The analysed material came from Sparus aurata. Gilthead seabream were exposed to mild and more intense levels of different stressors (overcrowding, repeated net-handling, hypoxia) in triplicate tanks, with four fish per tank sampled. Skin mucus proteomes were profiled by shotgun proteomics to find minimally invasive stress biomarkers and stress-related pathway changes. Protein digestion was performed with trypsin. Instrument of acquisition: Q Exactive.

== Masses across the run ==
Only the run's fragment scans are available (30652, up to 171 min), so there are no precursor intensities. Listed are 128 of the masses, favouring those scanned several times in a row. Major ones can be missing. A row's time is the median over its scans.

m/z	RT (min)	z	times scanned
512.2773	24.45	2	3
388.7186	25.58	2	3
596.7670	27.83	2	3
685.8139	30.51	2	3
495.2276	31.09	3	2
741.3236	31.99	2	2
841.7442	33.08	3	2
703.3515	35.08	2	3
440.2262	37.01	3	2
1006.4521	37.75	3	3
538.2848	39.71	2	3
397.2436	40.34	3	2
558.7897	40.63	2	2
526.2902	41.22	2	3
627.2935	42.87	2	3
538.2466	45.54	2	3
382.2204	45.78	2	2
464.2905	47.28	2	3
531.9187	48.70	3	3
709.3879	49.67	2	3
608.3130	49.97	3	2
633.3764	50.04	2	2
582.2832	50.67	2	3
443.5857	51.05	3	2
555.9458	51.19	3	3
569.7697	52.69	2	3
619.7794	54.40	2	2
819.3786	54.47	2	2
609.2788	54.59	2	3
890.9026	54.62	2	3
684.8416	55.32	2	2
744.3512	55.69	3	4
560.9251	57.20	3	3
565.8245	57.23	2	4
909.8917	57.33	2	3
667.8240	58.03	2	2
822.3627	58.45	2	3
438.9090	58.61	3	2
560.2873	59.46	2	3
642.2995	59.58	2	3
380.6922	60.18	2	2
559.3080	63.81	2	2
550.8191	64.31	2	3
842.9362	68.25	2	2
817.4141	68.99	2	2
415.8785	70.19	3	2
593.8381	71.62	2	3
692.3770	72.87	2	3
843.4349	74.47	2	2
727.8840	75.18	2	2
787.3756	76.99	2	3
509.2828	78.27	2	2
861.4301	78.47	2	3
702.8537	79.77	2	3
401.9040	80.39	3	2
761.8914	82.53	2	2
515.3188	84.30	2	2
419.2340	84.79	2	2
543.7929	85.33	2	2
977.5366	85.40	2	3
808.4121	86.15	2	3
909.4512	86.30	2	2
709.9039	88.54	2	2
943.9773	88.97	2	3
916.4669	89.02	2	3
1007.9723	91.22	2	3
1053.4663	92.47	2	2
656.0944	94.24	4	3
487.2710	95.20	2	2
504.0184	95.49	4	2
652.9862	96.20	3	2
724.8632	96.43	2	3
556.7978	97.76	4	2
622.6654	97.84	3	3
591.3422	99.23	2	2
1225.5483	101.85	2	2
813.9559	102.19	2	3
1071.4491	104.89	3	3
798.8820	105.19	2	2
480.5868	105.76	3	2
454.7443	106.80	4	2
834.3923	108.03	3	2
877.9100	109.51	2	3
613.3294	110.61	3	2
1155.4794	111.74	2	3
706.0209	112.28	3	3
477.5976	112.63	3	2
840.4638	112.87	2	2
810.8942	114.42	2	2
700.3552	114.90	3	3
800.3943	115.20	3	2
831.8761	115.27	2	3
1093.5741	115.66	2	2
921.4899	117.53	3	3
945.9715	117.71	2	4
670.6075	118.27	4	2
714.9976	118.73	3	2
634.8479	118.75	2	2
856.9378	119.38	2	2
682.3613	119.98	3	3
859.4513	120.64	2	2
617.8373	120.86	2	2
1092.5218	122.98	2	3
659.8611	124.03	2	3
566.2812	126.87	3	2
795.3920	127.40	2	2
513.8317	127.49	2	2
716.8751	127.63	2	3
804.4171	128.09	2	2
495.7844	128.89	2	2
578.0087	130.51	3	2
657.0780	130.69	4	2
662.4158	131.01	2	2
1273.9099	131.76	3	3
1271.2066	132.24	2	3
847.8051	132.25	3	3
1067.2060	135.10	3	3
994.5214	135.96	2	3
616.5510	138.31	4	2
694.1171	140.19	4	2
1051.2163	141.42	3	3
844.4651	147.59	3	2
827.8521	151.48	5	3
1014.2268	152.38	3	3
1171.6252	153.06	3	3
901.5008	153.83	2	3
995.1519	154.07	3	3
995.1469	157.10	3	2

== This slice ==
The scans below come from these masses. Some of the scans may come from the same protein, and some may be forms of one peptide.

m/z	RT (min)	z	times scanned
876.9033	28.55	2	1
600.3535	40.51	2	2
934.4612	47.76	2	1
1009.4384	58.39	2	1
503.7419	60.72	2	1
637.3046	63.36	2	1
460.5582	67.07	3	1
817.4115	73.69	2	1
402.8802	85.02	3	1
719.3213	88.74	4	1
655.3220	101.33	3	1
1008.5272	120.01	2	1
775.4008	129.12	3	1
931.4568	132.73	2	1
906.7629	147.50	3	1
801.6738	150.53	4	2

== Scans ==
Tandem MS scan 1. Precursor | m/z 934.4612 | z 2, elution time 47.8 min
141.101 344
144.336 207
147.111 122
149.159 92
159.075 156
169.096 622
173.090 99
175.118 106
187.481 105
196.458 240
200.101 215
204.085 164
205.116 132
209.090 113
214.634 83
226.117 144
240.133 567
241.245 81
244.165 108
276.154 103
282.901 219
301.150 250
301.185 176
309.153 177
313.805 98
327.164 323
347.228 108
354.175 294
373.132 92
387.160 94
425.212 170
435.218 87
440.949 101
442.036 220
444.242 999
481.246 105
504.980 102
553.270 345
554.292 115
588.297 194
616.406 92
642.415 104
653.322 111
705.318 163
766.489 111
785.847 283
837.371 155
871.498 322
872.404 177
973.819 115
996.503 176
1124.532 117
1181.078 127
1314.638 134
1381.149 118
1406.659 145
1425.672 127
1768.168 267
Top candidate: QATPTTASNPQQAQPAASV
Match confidence: 90%
Other contenders: none in contention
Source protein: Lysine-specific histone demethylase (KDM1A, A0A671V9X6)
Fragment ions: 205.12 is y_2, 276.15 is y_3, 444.24 is y_5, 996.50 is y_10, 200.10 is b_2, 301.15 is b_3, 872.40 is b_9, 554.29 is y_6-H2O, 653.32 is b_7-H2O, 1406.66 is b_14-H2O, 240.13 is int(PAA), 327.16 is int(PAAS), 354.18 is int(PQQ), 425.21 is int(PQQA), 553.27 is int(PQQAQ)

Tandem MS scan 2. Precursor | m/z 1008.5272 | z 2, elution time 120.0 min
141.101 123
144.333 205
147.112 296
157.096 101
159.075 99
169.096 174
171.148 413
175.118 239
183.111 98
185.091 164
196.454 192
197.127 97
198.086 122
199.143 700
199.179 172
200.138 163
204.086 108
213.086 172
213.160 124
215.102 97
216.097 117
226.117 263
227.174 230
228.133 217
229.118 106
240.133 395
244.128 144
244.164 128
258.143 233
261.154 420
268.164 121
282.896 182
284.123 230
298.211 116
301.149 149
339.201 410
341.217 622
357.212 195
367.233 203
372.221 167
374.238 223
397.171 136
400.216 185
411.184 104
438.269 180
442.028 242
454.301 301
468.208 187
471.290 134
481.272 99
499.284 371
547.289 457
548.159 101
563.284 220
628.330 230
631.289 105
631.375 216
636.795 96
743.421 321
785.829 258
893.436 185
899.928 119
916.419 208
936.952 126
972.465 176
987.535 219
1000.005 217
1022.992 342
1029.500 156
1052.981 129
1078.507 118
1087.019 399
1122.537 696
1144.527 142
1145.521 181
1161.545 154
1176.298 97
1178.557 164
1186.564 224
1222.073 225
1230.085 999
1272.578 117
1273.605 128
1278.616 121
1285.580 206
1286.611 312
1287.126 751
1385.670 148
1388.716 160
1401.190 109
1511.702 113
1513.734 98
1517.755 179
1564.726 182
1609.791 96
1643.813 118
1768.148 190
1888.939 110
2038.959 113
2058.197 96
Top candidate: KGDVVEC[Carbamidomethyl]QIDQLGSIINK
Match confidence: 99%
Other contenders: none in contention
Source protein: Fumarylacetoacetate hydrolase domain containing 2A (FAHD2A, A0A671U587)
Fragment ions: 147.11 is y_1, 261.15 is y_2, 374.24 is y_3, 631.38 is y_6, 987.54 is y_9, 1388.72 is y_12, 1517.76 is y_13, 301.15 is b_3, 400.22 is b_4, 499.28 is b_5, 628.33 is b_6, 916.42 is b_8, 1029.50 is b_9, 1144.53 is b_10, 1272.58 is b_11, 636.80 is b_11++, 1385.67 is b_12, 244.13 is y_2-NH3, 357.21 is y_3-NH3, 169.10 is b_2-NH3, 284.12 is b_3-NH3, 481.27 is b_5-H2O, 1511.70 is b_14-H2O, 372.22 is a_4, 471.29 is a_5, 1000.01 is p-NH3++, 240.13 is int(LGS-H2O), 258.14 is int(LGS), 341.22 is int(IIN), 1145.52 is b_10 isotope

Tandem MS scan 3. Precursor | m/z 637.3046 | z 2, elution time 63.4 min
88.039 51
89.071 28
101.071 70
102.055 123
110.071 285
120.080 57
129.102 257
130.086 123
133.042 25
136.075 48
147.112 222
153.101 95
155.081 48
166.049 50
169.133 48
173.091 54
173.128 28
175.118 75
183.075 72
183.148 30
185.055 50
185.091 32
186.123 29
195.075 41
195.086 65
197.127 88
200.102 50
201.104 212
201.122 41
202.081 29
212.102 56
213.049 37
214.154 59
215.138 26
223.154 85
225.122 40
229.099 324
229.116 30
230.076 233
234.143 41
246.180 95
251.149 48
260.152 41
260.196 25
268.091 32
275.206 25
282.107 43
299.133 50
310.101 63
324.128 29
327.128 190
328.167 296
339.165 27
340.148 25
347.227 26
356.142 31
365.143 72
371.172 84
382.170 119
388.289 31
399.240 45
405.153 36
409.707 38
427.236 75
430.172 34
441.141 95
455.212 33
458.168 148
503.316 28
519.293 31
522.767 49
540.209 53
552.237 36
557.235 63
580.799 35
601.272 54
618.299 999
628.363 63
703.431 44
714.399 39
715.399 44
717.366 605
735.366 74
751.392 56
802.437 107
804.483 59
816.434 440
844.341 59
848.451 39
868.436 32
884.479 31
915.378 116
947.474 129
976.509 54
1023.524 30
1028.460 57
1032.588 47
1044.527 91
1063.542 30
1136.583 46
Top candidate: DNPMVVPVC[Carbamidomethyl]SR
Match confidence: 99%
Other contenders: none in contention
Source protein: Valine--tRNA ligase (VARS1, A0A671YKS2)
Fragment ions: 175.12 is y_1, 618.30 is y_5, 717.37 is y_6, 816.43 is y_7, 947.47 is y_8, 1044.53 is y_9, 522.77 is y_9++, 230.08 is b_2, 327.13 is b_3, 458.17 is b_4, 557.24 is b_5, 405.15 is y_3-NH3, 601.27 is y_5-NH3, 213.05 is b_2-NH3, 310.10 is b_3-NH3, 441.14 is b_4-NH3, 540.21 is b_5-NH3, 88.04 is a_1, 202.08 is a_2, 299.13 is a_3, 430.17 is a_4, 328.17 is int(PMV), 427.24 is int(PMVV), 133.04 is immonium C(cam)

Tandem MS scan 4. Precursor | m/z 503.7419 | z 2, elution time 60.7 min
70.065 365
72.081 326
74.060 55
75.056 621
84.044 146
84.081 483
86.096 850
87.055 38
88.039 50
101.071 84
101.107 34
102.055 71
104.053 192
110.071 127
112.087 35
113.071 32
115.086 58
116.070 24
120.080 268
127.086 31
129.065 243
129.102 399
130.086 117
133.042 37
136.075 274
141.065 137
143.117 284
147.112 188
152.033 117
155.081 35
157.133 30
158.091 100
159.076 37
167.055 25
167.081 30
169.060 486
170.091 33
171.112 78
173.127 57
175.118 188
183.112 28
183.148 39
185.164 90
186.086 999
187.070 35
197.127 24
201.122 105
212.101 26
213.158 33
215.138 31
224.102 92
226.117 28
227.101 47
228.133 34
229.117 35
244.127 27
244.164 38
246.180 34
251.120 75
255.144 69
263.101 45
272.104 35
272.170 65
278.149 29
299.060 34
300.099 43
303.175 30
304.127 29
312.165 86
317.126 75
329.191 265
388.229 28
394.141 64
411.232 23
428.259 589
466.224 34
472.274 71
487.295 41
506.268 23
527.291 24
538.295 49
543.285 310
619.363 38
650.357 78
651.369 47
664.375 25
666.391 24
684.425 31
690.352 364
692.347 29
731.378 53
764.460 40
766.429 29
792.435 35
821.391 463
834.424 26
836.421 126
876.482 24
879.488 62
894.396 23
Top candidate: GQMFDVGPR
Match confidence: 99%
Other contenders: none in contention
Source protein: Mitogen-activated protein kinase (MAPK3, A0A671UCI2)
Fragment ions: 175.12 is y_1, 272.17 is y_2, 329.19 is y_3, 428.26 is y_4, 543.29 is y_5, 690.35 is y_6, 821.39 is y_7, 186.09 is b_2, 317.13 is b_3, 255.14 is y_2-NH3, 312.17 is y_3-NH3, 411.23 is y_4-NH3, 466.22 is y_8-H2O++, 169.06 is b_2-NH3, 300.10 is b_3-NH3, 158.09 is a_2, 127.09 is int(GP-CO), 155.08 is int(GP), 263.10 is int(FD), 394.14 is int(MFD), 70.07 is immonium P, 72.08 is immonium V, 84.04 is immonium Q-NH3, 88.04 is immonium D, 101.07 is immonium Q, 104.05 is immonium M, 112.09 is immonium R-NH3, 120.08 is immonium F

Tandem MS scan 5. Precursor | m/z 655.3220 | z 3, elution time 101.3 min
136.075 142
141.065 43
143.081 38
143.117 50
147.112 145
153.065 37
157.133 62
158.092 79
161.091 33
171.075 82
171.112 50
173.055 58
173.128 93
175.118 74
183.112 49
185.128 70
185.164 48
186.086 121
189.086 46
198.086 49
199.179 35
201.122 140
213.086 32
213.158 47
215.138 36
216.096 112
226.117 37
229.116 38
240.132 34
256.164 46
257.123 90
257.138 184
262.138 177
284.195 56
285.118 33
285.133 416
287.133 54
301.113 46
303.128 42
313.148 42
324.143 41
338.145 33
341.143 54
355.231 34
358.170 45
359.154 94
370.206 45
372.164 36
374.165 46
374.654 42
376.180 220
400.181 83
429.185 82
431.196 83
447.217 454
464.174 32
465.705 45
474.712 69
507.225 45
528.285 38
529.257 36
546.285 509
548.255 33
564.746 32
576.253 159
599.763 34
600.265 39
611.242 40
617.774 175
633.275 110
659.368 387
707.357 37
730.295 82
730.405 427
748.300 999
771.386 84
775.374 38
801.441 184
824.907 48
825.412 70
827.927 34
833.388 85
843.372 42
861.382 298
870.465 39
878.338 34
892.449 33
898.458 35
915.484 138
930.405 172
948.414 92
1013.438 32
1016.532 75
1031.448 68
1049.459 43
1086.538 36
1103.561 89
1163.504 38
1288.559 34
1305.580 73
Top candidate: HFSGFGDISTNAAIVANDK
Match confidence: 99%
Other contenders: none in contention
Source protein: a variant or close relative of Ba1 globin, like (HBE1, A0A671UM87)
Fragment ions: 147.11 is y_1, 262.14 is y_2, 376.18 is y_3, 447.22 is y_4, 546.29 is y_5, 659.37 is y_6, 730.41 is y_7, 801.44 is y_8, 915.48 is y_9, 1016.53 is y_10, 1103.56 is y_11, 285.13 is b_2, 372.16 is b_3, 429.19 is b_4, 576.25 is b_5, 633.28 is b_6, 748.30 is b_7, 374.65 is b_7++, 861.38 is b_8, 431.20 is b_8++, 948.41 is b_9, 474.71 is b_9++, 1049.46 is b_10, 1163.50 is b_11, 617.77 is b_12++, 1305.58 is b_13, 358.17 is y_3-H2O, 359.15 is y_3-NH3, 529.26 is y_5-NH3, 898.46 is y_9-NH3, 1086.54 is y_11-NH3, 730.30 is b_7-H2O, 843.37 is b_8-H2O, 930.41 is b_9-H2O, 465.71 is b_9-H2O++, 1031.45 is b_10-H2O, 1288.56 is b_13-NH3, 257.14 is a_2, 548.26 is a_5, 833.39 is a_8, 143.08 is int(AA), 143.12 is int(VA-CO), 157.13 is int(AI-CO), 158.09 is int(NA-CO), 161.09 is int(ST-CO), 171.08 is int(ST-H2O), 171.11 is int(VA), 173.06 is int(GD), 173.13 is int(IS-CO), 183.11 is int(IS-H2O), 185.13 is int(AI), 185.16 is int(IV-CO), 186.09 is int(NA), 189.09 is int(ST), 198.09 is int(TN-H2O), 201.12 is int(IS), 213.16 is int(IV), 216.10 is int(TN), 229.12 is int(DI), 256.16 is int(AAI), 257.12 is int(NAA), 284.20 is int(AIV), 285.12 is int(STN-H2O), 287.13 is int(TNA), 301.11 is int(AND), 303.13 is int(STN), 355.23 is int(AAIV), 370.21 is int(NAAI), 374.17 is int(STNA), 400.18 is int(VAND)

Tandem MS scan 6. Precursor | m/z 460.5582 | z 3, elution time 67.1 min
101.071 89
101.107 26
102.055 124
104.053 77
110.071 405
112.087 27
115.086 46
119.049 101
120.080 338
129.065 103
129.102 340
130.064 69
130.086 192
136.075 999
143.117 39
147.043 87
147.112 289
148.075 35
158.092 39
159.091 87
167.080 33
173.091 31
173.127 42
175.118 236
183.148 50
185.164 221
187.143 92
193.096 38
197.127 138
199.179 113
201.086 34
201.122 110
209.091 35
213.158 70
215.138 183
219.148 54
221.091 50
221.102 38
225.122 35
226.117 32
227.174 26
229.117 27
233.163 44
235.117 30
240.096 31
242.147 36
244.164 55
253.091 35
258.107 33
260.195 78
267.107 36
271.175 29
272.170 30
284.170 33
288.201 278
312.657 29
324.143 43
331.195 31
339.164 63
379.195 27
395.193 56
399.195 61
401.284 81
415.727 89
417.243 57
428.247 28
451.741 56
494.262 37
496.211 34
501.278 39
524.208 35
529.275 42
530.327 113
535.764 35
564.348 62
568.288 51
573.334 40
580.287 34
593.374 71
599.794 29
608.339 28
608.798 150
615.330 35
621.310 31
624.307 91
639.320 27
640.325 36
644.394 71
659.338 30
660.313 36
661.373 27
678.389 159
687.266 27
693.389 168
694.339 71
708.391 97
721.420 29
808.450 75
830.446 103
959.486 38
Top candidate: YGAEEHYLEIR
Match confidence: 99%
Other contenders: none in contention
Source protein: Carboxylesterase type B domain-containing protein (A0A671U713)
Fragment ions: 175.12 is y_1, 288.20 is y_2, 417.24 is y_3, 530.33 is y_4, 693.39 is y_5, 830.45 is y_6, 415.73 is y_6++, 959.49 is y_7, 580.29 is y_9++, 608.80 is y_10++, 221.09 is b_2, 687.27 is b_6, 158.09 is y_1-NH3, 271.18 is y_2-NH3, 535.76 is y_8-H2O++, 599.79 is y_10-H2O++, 193.10 is a_2, 240.10 is int(GAE-H2O), 258.11 is int(GAE), 102.06 is immonium E, 110.07 is immonium H, 112.09 is immonium R-NH3, 136.08 is immonium Y

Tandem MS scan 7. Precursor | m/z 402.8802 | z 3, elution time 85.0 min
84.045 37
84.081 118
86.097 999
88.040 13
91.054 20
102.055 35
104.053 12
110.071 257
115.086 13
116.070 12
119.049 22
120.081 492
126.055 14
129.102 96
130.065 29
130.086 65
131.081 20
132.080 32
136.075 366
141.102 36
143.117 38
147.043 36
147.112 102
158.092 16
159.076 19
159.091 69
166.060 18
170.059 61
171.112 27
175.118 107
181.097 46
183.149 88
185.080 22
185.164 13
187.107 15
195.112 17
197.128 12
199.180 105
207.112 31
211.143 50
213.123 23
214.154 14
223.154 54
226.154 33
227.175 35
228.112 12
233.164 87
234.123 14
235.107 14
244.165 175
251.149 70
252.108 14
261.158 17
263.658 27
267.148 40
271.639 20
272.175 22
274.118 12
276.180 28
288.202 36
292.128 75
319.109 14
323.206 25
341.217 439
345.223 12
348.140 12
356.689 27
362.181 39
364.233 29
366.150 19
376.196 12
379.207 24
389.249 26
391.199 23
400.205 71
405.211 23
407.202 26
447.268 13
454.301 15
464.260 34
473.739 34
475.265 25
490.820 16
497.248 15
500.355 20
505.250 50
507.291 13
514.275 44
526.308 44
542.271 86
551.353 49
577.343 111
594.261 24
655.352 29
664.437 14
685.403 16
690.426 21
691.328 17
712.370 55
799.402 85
Top candidate: LFFSGEHTIR
Match confidence: 99%
Other contenders: none in contention
Source protein: Lysine-specific histone demethylase (KDM1A, A0A671V9X6)
Fragment ions: 175.12 is y_1, 288.20 is y_2, 389.25 is y_3, 526.31 is y_4, 263.66 is y_4++, 655.35 is y_5, 712.37 is y_6, 356.69 is y_6++, 799.40 is y_7, 400.21 is y_7++, 473.74 is y_8++, 261.16 is b_2, 158.09 is y_1-NH3, 391.20 is y_7-H2O++, 233.16 is a_2, 207.11 is int(FS-CO), 235.11 is int(FS), 84.05 is immonium E-H2O, 86.10 is immonium L/I, 102.06 is immonium E, 110.07 is immonium H, 120.08 is immonium F
Further peaks fit a co-eluting peptide: YQIHIPLPPK [z=3] - 147.11 is y_1, 244.17 is y_2, 292.13 is b_2, 341.22 is y_3, 405.21 is b_3, 454.30 is y_4, 542.27 is b_4, 551.35 is y_5, 664.44 is y_6

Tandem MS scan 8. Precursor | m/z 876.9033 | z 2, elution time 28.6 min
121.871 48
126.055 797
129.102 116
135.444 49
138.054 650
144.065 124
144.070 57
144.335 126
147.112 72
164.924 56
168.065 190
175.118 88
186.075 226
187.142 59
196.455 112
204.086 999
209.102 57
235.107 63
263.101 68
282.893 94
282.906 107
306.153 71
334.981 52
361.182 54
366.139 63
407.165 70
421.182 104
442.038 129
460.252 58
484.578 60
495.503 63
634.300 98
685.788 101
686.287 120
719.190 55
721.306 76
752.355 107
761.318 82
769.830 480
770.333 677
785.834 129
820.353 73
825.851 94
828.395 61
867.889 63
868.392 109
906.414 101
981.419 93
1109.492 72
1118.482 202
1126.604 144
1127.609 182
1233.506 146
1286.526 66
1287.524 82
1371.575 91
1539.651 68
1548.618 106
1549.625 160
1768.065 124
Top candidate: ITPAHDHNDYEVGER
Match confidence: 99%
Other contenders: none in contention
Source protein: Valine--tRNA ligase (VARS1, A0A671YKS2)
Fragment ions: 175.12 is y_1, 361.18 is y_3, 460.25 is y_4, 752.36 is y_6, 981.42 is y_8, 1118.48 is y_9, 1233.51 is y_10, 685.79 is y_11++, 721.31 is y_12++, 769.83 is y_13++, 820.35 is y_14++, 761.32 is y_13-NH3++, 187.14 is a_2, 867.89 is p-H2O++, 868.39 is p-NH3++, 306.15 is int(PAH), 421.18 is int(PAHD), 686.29 is y_11++ isotope, 770.33 is y_13++ isotope

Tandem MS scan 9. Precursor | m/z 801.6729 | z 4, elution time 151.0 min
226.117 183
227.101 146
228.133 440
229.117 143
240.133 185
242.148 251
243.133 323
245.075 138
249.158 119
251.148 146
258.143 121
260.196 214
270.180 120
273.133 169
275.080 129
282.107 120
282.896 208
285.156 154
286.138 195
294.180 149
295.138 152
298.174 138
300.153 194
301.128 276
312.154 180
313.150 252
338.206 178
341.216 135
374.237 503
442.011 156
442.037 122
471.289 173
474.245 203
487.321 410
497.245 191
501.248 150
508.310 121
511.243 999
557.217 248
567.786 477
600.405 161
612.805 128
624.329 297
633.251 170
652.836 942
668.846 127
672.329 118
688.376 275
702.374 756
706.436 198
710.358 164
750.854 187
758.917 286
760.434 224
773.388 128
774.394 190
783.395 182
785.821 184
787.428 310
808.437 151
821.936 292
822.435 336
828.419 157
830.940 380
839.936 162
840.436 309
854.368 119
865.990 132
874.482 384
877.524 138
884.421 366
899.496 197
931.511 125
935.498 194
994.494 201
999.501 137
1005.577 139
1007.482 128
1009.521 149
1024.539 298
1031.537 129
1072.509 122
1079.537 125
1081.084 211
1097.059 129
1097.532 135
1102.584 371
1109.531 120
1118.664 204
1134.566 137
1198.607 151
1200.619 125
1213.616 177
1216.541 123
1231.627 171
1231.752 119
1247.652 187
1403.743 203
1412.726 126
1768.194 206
Top candidate: HYLDQLNHILGVLGSPSQEDLNC[Carbamidomethyl]IINLK
Match confidence: 90%
Other contenders: none in contention
Source protein: Mitogen-activated protein kinase (MAPK3, A0A671UCI2)
Fragment ions: 260.20 is y_2, 374.24 is y_3, 487.32 is y_4, 600.41 is y_5, 760.43 is y_6, 874.48 is y_7, 1102.58 is y_9, 1231.63 is y_10, 301.13 is b_2, 884.42 is b_7, 511.24 is b_8++, 1134.57 is b_9, 567.79 is b_9++, 1247.65 is b_10, 624.33 is b_10++, 652.84 is b_11++, 1403.74 is b_12, 702.37 is b_12++, 758.92 is b_13++, 787.43 is b_14++, 830.94 is b_15++, 1213.62 is y_10-H2O, 821.94 is b_15-H2O++, 822.44 is b_15-NH3++, 273.13 is a_2, 228.13 is int(LN), 229.12 is int(LD), 240.13 is int(LGS-H2O), 242.15 is int(QL), 245.08 is int(ED), 251.15 is int(HI), 258.14 is int(LGS), 270.18 is int(LGV), 275.08 is int(NC[Carbamidomethyl]), 295.14 is int(PSQ-H2O), 313.15 is int(PSQ), 341.22 is int(IIN), 501.25 is int(LNC[Carbamidomethyl]I), 557.22 is int(PSQED)

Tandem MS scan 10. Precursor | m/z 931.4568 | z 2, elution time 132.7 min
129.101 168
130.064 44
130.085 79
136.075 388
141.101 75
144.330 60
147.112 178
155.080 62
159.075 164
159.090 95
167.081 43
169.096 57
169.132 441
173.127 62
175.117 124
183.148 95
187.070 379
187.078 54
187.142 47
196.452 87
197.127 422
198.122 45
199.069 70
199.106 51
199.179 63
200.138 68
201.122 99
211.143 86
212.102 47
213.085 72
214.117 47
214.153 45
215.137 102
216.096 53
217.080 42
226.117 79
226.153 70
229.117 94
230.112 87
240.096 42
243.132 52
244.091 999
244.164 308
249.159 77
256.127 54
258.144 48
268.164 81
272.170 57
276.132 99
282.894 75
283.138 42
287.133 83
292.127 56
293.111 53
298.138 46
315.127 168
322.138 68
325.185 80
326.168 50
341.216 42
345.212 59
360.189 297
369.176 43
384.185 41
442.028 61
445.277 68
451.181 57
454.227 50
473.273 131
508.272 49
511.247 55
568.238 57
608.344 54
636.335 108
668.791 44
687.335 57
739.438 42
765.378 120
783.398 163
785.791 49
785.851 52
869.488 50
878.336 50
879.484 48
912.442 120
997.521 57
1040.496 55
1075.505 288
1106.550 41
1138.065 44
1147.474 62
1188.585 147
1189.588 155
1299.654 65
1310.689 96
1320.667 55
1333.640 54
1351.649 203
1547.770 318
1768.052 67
Top candidate: DAGAPVYLYEFQYTPK
Match confidence: 99%
Other contenders: none in contention
Source protein: Carboxylesterase type B domain-containing protein (A0A671U713)
Fragment ions: 147.11 is y_1, 244.16 is y_2, 345.21 is y_3, 508.27 is y_4, 636.34 is y_5, 783.40 is y_6, 912.44 is y_7, 1075.51 is y_8, 1188.59 is y_9, 1351.65 is y_10, 1547.77 is y_12, 187.07 is b_2, 244.09 is b_3, 315.13 is b_4, 511.25 is b_6, 129.10 is y_1-H2O, 130.09 is y_1-NH3, 226.15 is y_2-H2O, 1333.64 is y_10-H2O, 159.08 is a_2, 216.10 is a_3, 287.13 is a_4, 141.10 is int(AP-CO), 169.10 is int(AP), 169.13 is int(PV-CO), 197.13 is int(PV), 199.11 is int(TP), 226.12 is int(GAP), 268.16 is int(APV), 276.13 is int(FQ), 292.13 is int(QY), 293.11 is int(YE), 325.19 is int(GAPV), 360.19 is int(PVY), 473.27 is int(PVYL), 568.24 is int(YEFQ), 765.38 is int(PVYLYE), 136.08 is immonium Y, 1189.59 is y_9 isotope

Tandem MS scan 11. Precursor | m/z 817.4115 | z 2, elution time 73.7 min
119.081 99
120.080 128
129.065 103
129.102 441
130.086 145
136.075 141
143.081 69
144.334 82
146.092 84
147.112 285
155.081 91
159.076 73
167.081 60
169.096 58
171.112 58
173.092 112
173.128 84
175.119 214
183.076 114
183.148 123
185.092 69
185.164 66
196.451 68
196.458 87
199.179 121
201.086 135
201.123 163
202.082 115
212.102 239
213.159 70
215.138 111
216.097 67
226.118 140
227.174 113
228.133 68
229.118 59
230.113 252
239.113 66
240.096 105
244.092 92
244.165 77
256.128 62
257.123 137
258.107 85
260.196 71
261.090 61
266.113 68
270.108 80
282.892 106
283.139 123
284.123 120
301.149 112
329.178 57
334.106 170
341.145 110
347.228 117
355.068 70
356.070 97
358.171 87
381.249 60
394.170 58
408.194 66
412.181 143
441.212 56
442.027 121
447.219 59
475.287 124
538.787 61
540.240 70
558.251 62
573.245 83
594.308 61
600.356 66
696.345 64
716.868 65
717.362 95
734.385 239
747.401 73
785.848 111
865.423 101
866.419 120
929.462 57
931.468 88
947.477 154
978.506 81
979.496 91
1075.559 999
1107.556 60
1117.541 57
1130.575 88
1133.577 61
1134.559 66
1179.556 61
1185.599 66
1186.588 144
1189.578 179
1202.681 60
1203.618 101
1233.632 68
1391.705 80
Top candidate: EATQQPLMC[Carbamidomethyl]VQSIK at M+1
Match confidence: 99%
Other contenders: none in contention
Source protein: Carboxylesterase type B domain-containing protein (A0A671U713)
Fragment ions: 147.11 is y_1, 260.20 is y_2, 347.23 is y_3, 475.29 is y_4, 734.39 is y_6, 865.42 is y_7, 978.51 is y_8, 1075.56 is y_9, 1203.62 is y_10, 716.87 is y_12++, 201.09 is b_2, 558.25 is b_5, 129.10 is y_1-H2O, 130.09 is y_1-NH3, 717.36 is y_6-NH3, 1185.60 is y_10-H2O, 1186.59 is y_10-NH3, 183.08 is b_2-H2O, 284.12 is b_3-H2O, 412.18 is b_4-H2O, 540.24 is b_5-H2O, 173.09 is a_2, 283.14 is int(ATQ-H2O), 301.15 is int(ATQ), 329.18 is int(QSI), 358.17 is int(TQQ), 866.42 is y_7 isotope

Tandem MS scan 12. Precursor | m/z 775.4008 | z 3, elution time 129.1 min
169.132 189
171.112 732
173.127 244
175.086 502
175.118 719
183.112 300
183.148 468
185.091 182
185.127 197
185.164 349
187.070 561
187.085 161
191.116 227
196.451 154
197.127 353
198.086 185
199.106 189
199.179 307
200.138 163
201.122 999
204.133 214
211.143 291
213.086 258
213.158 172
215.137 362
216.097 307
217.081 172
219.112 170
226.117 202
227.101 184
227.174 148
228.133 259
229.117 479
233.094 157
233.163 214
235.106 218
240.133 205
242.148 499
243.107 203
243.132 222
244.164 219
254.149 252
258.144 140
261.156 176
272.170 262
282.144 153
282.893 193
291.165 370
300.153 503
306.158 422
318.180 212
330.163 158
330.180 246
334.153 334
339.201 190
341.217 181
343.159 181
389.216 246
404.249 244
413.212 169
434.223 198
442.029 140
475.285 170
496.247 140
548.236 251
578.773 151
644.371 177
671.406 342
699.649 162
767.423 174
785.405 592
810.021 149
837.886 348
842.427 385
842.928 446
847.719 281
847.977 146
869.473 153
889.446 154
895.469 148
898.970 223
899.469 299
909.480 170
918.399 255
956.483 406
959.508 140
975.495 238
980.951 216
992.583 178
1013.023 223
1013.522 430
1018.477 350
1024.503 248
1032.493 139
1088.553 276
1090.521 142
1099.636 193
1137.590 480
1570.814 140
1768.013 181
Top candidate: EGIIDINPDEEPLRSELLSGK
Match confidence: 99%
Other contenders: none in contention
Source protein: Tyrosine-protein phosphatase non-receptor type 9 (ptpn9b, A0A671U323)
Fragment ions: 204.13 is y_2, 291.17 is y_3, 404.25 is y_4, 1099.64 is y_10, 785.41 is y_14++, 842.43 is y_15++, 898.97 is y_16++, 956.48 is y_17++, 1013.02 is y_18++, 187.07 is b_2, 300.15 is b_3, 282.14 is b_3-H2O, 842.93 is y_15++ isotope, 899.47 is y_16++ isotope, 1013.52 is y_18++ isotope

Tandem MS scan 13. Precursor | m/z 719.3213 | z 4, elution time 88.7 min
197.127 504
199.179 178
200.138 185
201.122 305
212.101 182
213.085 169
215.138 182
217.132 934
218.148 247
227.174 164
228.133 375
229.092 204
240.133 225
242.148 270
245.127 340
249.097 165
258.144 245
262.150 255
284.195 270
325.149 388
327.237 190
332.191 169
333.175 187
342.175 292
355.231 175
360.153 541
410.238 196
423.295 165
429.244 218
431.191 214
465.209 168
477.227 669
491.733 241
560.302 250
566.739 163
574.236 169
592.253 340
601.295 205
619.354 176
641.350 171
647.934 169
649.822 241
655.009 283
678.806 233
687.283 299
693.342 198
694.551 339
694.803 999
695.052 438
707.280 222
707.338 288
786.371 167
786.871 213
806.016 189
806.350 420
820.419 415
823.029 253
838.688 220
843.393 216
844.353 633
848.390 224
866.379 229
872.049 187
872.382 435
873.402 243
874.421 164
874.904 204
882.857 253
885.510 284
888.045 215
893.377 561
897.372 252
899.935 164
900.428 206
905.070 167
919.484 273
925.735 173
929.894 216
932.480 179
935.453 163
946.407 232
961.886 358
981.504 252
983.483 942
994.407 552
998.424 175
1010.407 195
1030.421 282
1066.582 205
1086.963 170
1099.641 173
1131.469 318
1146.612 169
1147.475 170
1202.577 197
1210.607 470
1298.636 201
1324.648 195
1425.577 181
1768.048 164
Top candidate: VPFDAATLHESSAM[Oxidation]AAQHGMVDDGSGEK
Match confidence: 70%
Other contenders: VPFDAATLHESSAMAAQHGM[Oxidation]VDDGSGEK, probability 30%
These differ only in where the modification sits.
Source protein: Gelsolin (GSN, A0A671YZN2)
Fragment ions, taking the likeliest candidate: 333.18 is y_3, 477.23 is y_5, 592.25 is y_6, 707.28 is y_7, 806.35 is y_8, 994.41 is y_10, 1131.47 is y_11, 897.37 is y_18++, 961.89 is y_19++, 1030.42 is y_20++, 687.28 is y_20+++, 1086.96 is y_21++, 806.02 is y_24+++, 844.35 is y_25+++, 893.38 is y_26+++, 925.74 is y_27+++, 694.55 is y_27++++, 197.13 is b_2, 601.30 is b_6, 258.14 is y_2-H2O, 929.89 is y_19-CH4SO++, 998.42 is y_20-CH4SO++, 360.15 is int(PFD), 431.19 is int(PFDA), 694.80 is y_27++++ isotope, 695.05 is y_27++++ 2nd isotope

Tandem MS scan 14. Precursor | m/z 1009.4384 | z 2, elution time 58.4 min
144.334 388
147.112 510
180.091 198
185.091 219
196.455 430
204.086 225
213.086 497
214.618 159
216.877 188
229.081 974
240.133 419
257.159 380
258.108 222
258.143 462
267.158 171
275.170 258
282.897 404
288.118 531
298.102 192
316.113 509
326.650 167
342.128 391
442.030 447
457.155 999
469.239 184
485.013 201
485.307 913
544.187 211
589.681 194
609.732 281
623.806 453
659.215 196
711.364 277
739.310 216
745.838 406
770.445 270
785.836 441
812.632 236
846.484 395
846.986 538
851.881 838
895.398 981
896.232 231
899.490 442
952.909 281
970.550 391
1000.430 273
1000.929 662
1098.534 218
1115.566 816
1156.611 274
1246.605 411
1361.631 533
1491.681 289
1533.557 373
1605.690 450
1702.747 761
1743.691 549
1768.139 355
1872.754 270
Top candidate: [Acetyl]-ADSPDEDMSEEREPLQK
Match confidence: 99%
Other contenders: none in contention
Source protein: Tripartite motif containing 35-28 (trim35-28, A0A671WH86)
Fragment ions: 147.11 is y_1, 275.17 is y_2, 485.31 is y_4, 770.45 is y_6, 899.49 is y_7, 1115.57 is y_9, 1246.61 is y_10, 623.81 is y_10++, 1361.63 is y_11, 745.84 is y_12++, 1605.69 is y_13, 1702.75 is y_14, 851.88 is y_14++, 895.40 is y_15++, 952.91 is y_16++, 229.08 is b_2, 316.11 is b_3, 1533.56 is b_13, 1743.69 is b_15, 257.16 is y_2-H2O, 258.14 is y_2-NH3, 1098.53 is y_9-NH3, 298.10 is b_3-H2O, 288.12 is a_3, 1000.43 is p-H2O++, 185.09 is int(SP), 213.09 is int(PD), 342.13 is int(PDE), 457.16 is int(PDED)

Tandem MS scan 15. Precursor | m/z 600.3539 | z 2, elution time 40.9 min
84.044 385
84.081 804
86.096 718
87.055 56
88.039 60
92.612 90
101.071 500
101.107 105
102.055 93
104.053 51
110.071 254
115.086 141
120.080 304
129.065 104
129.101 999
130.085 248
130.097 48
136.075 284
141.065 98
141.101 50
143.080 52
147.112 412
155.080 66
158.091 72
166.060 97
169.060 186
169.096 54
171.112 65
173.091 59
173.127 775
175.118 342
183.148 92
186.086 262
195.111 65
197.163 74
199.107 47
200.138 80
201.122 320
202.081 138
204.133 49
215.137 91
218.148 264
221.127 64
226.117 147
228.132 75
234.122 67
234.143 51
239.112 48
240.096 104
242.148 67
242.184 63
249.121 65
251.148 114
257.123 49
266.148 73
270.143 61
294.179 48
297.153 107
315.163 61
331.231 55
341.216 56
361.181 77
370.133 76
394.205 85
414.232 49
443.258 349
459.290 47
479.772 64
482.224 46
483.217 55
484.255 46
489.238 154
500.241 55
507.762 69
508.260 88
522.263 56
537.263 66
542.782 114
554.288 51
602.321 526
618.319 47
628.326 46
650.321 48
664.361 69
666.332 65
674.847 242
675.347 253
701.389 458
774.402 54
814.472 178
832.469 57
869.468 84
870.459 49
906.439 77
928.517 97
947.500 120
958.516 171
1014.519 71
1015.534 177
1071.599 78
Top candidate: KIEQELQIAK
Match confidence: 99%
Other contenders: none in contention
Source protein: Charged multivesicular body protein 4Bb (LOC115585719, A0A671VWL8)
Fragment ions: 147.11 is y_1, 218.15 is y_2, 331.23 is y_3, 459.29 is y_4, 958.52 is y_8, 1071.60 is y_9, 242.18 is b_2, 628.33 is b_5, 869.47 is b_7, 129.10 is y_1-H2O, 130.09 is y_1-NH3, 200.14 is y_2-H2O, 201.12 is y_2-NH3, 101.11 is a_1, 84.04 is immonium E-H2O, 84.08 is immonium K-NH3, 86.10 is immonium L/I, 101.07 is immonium Q, 102.06 is immonium E

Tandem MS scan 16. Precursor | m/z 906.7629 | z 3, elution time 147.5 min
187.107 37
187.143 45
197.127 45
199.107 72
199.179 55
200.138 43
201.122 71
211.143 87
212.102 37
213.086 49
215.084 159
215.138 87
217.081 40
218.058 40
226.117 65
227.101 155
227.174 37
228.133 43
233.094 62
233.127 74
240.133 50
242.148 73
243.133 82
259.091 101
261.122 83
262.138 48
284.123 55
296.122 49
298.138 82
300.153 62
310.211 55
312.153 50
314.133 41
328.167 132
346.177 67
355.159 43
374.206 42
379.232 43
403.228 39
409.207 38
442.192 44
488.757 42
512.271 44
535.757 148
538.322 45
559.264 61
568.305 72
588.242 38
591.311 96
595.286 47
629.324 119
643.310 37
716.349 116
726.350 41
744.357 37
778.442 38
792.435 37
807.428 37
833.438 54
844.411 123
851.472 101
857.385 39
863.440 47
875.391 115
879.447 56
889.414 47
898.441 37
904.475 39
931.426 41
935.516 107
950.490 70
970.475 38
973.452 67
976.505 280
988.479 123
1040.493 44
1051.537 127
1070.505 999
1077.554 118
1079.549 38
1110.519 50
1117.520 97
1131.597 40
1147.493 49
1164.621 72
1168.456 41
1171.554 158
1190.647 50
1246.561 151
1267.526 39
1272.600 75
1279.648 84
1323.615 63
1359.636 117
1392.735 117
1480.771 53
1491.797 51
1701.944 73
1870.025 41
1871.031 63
Top candidate: VPDTVMTMIEELSTTPEQSPEVER
Match confidence: 99%
Other contenders: none in contention
Source protein: BAR/IMD domain-containing adapter protein 2-like 1 (BAIAP2L1, A0A671W163)
Fragment ions: 403.23 is y_3, 629.32 is y_5, 716.35 is y_6, 844.41 is y_7, 973.45 is y_8, 1070.51 is y_9, 535.76 is y_9++, 1171.55 is y_10, 1272.60 is y_11, 197.13 is b_2, 312.15 is b_3, 512.27 is b_5, 643.31 is b_6, 744.36 is b_7, 875.39 is b_8, 988.48 is b_9, 1117.52 is b_10, 1246.56 is b_11, 1359.64 is b_12, 726.35 is b_7-H2O, 857.39 is b_8-H2O, 970.48 is b_9-H2O, 296.12 is int(PDT-H2O), 300.15 is int(TTP), 314.13 is int(PDT), 328.17 is int(TMI-H2O), 346.18 is int(TMI), 355.16 is int(PEQ), 442.19 is int(PEQS)
Further peaks fit a co-eluting peptide: GC[Carbamidomethyl]IPGSVNIPVDSVEAAFALEPEAFK [z=3] - 218.06 is b_2, 591.31 is y_5, 833.44 is y_7, 898.44 is b_9, 904.48 is y_8, 1051.54 is y_9

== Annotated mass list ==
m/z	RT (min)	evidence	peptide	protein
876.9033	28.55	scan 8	ITPAHDHNDYEVGER	VARS1
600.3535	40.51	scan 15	KIEQELQIAK	Charged multivesicular body protein 4Bb (A0A671VWL8)
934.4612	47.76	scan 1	QATPTTASNPQQAQPAASV	KDM1A
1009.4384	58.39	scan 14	[Acetyl]-ADSPDEDMSEEREPLQK	trim35-28
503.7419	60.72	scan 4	GQMFDVGPR	MAPK3
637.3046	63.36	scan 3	DNPMVVPVC[Carbamidomethyl]SR	VARS1
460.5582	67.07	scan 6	YGAEEHYLEIR	Carboxylesterase type B domain-containing protein (A0A671U713)
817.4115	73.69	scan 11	EATQQPLMC[Carbamidomethyl]VQSIK at M+1	Carboxylesterase type B domain-containing protein (A0A671U713)
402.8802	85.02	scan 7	LFFSGEHTIR	KDM1A
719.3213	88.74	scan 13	VPFDAATLHESSAM[Oxidation]AAQHGMVDDGSGEK (site uncertain)	GSN
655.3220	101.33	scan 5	HFSGFGDISTNAAIVANDK	a variant or close relative of HBE1
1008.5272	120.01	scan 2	KGDVVEC[Carbamidomethyl]QIDQLGSIINK	FAHD2A
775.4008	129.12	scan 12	EGIIDINPDEEPLRSELLSGK	ptpn9b
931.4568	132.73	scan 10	DAGAPVYLYEFQYTPK	Carboxylesterase type B domain-containing protein (A0A671U713)
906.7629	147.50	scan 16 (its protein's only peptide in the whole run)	VPDTVMTMIEELSTTPEQSPEVER	BAIAP2L1 (rests on one peptide)
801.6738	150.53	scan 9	HYLDQLNHILGVLGSPSQEDLNC[Carbamidomethyl]IINLK	MAPK3

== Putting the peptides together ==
- Scans 1 and 7: 2 peptides of Lysine-specific histone demethylase (KDM1A, A0A671V9X6). These scans cover residues 797-806 and 840-858 of its 858 residues.
- Scans 3 and 8: 2 peptides of Valine--tRNA ligase (VARS1, A0A671YKS2). These scans cover residues 599-613 and 662-672 of its 1277 residues.
- Scans 4 and 9: 2 peptides of Mitogen-activated protein kinase (MAPK3, A0A671UCI2). These scans cover residues 46-54 and 262-289 of its 394 residues.
- Scans 6, 10 and 11: 3 peptides of Carboxylesterase type B domain-containing protein (A0A671U713). These scans cover residues 315-330, 402-412 and 500-513 of its 976 residues.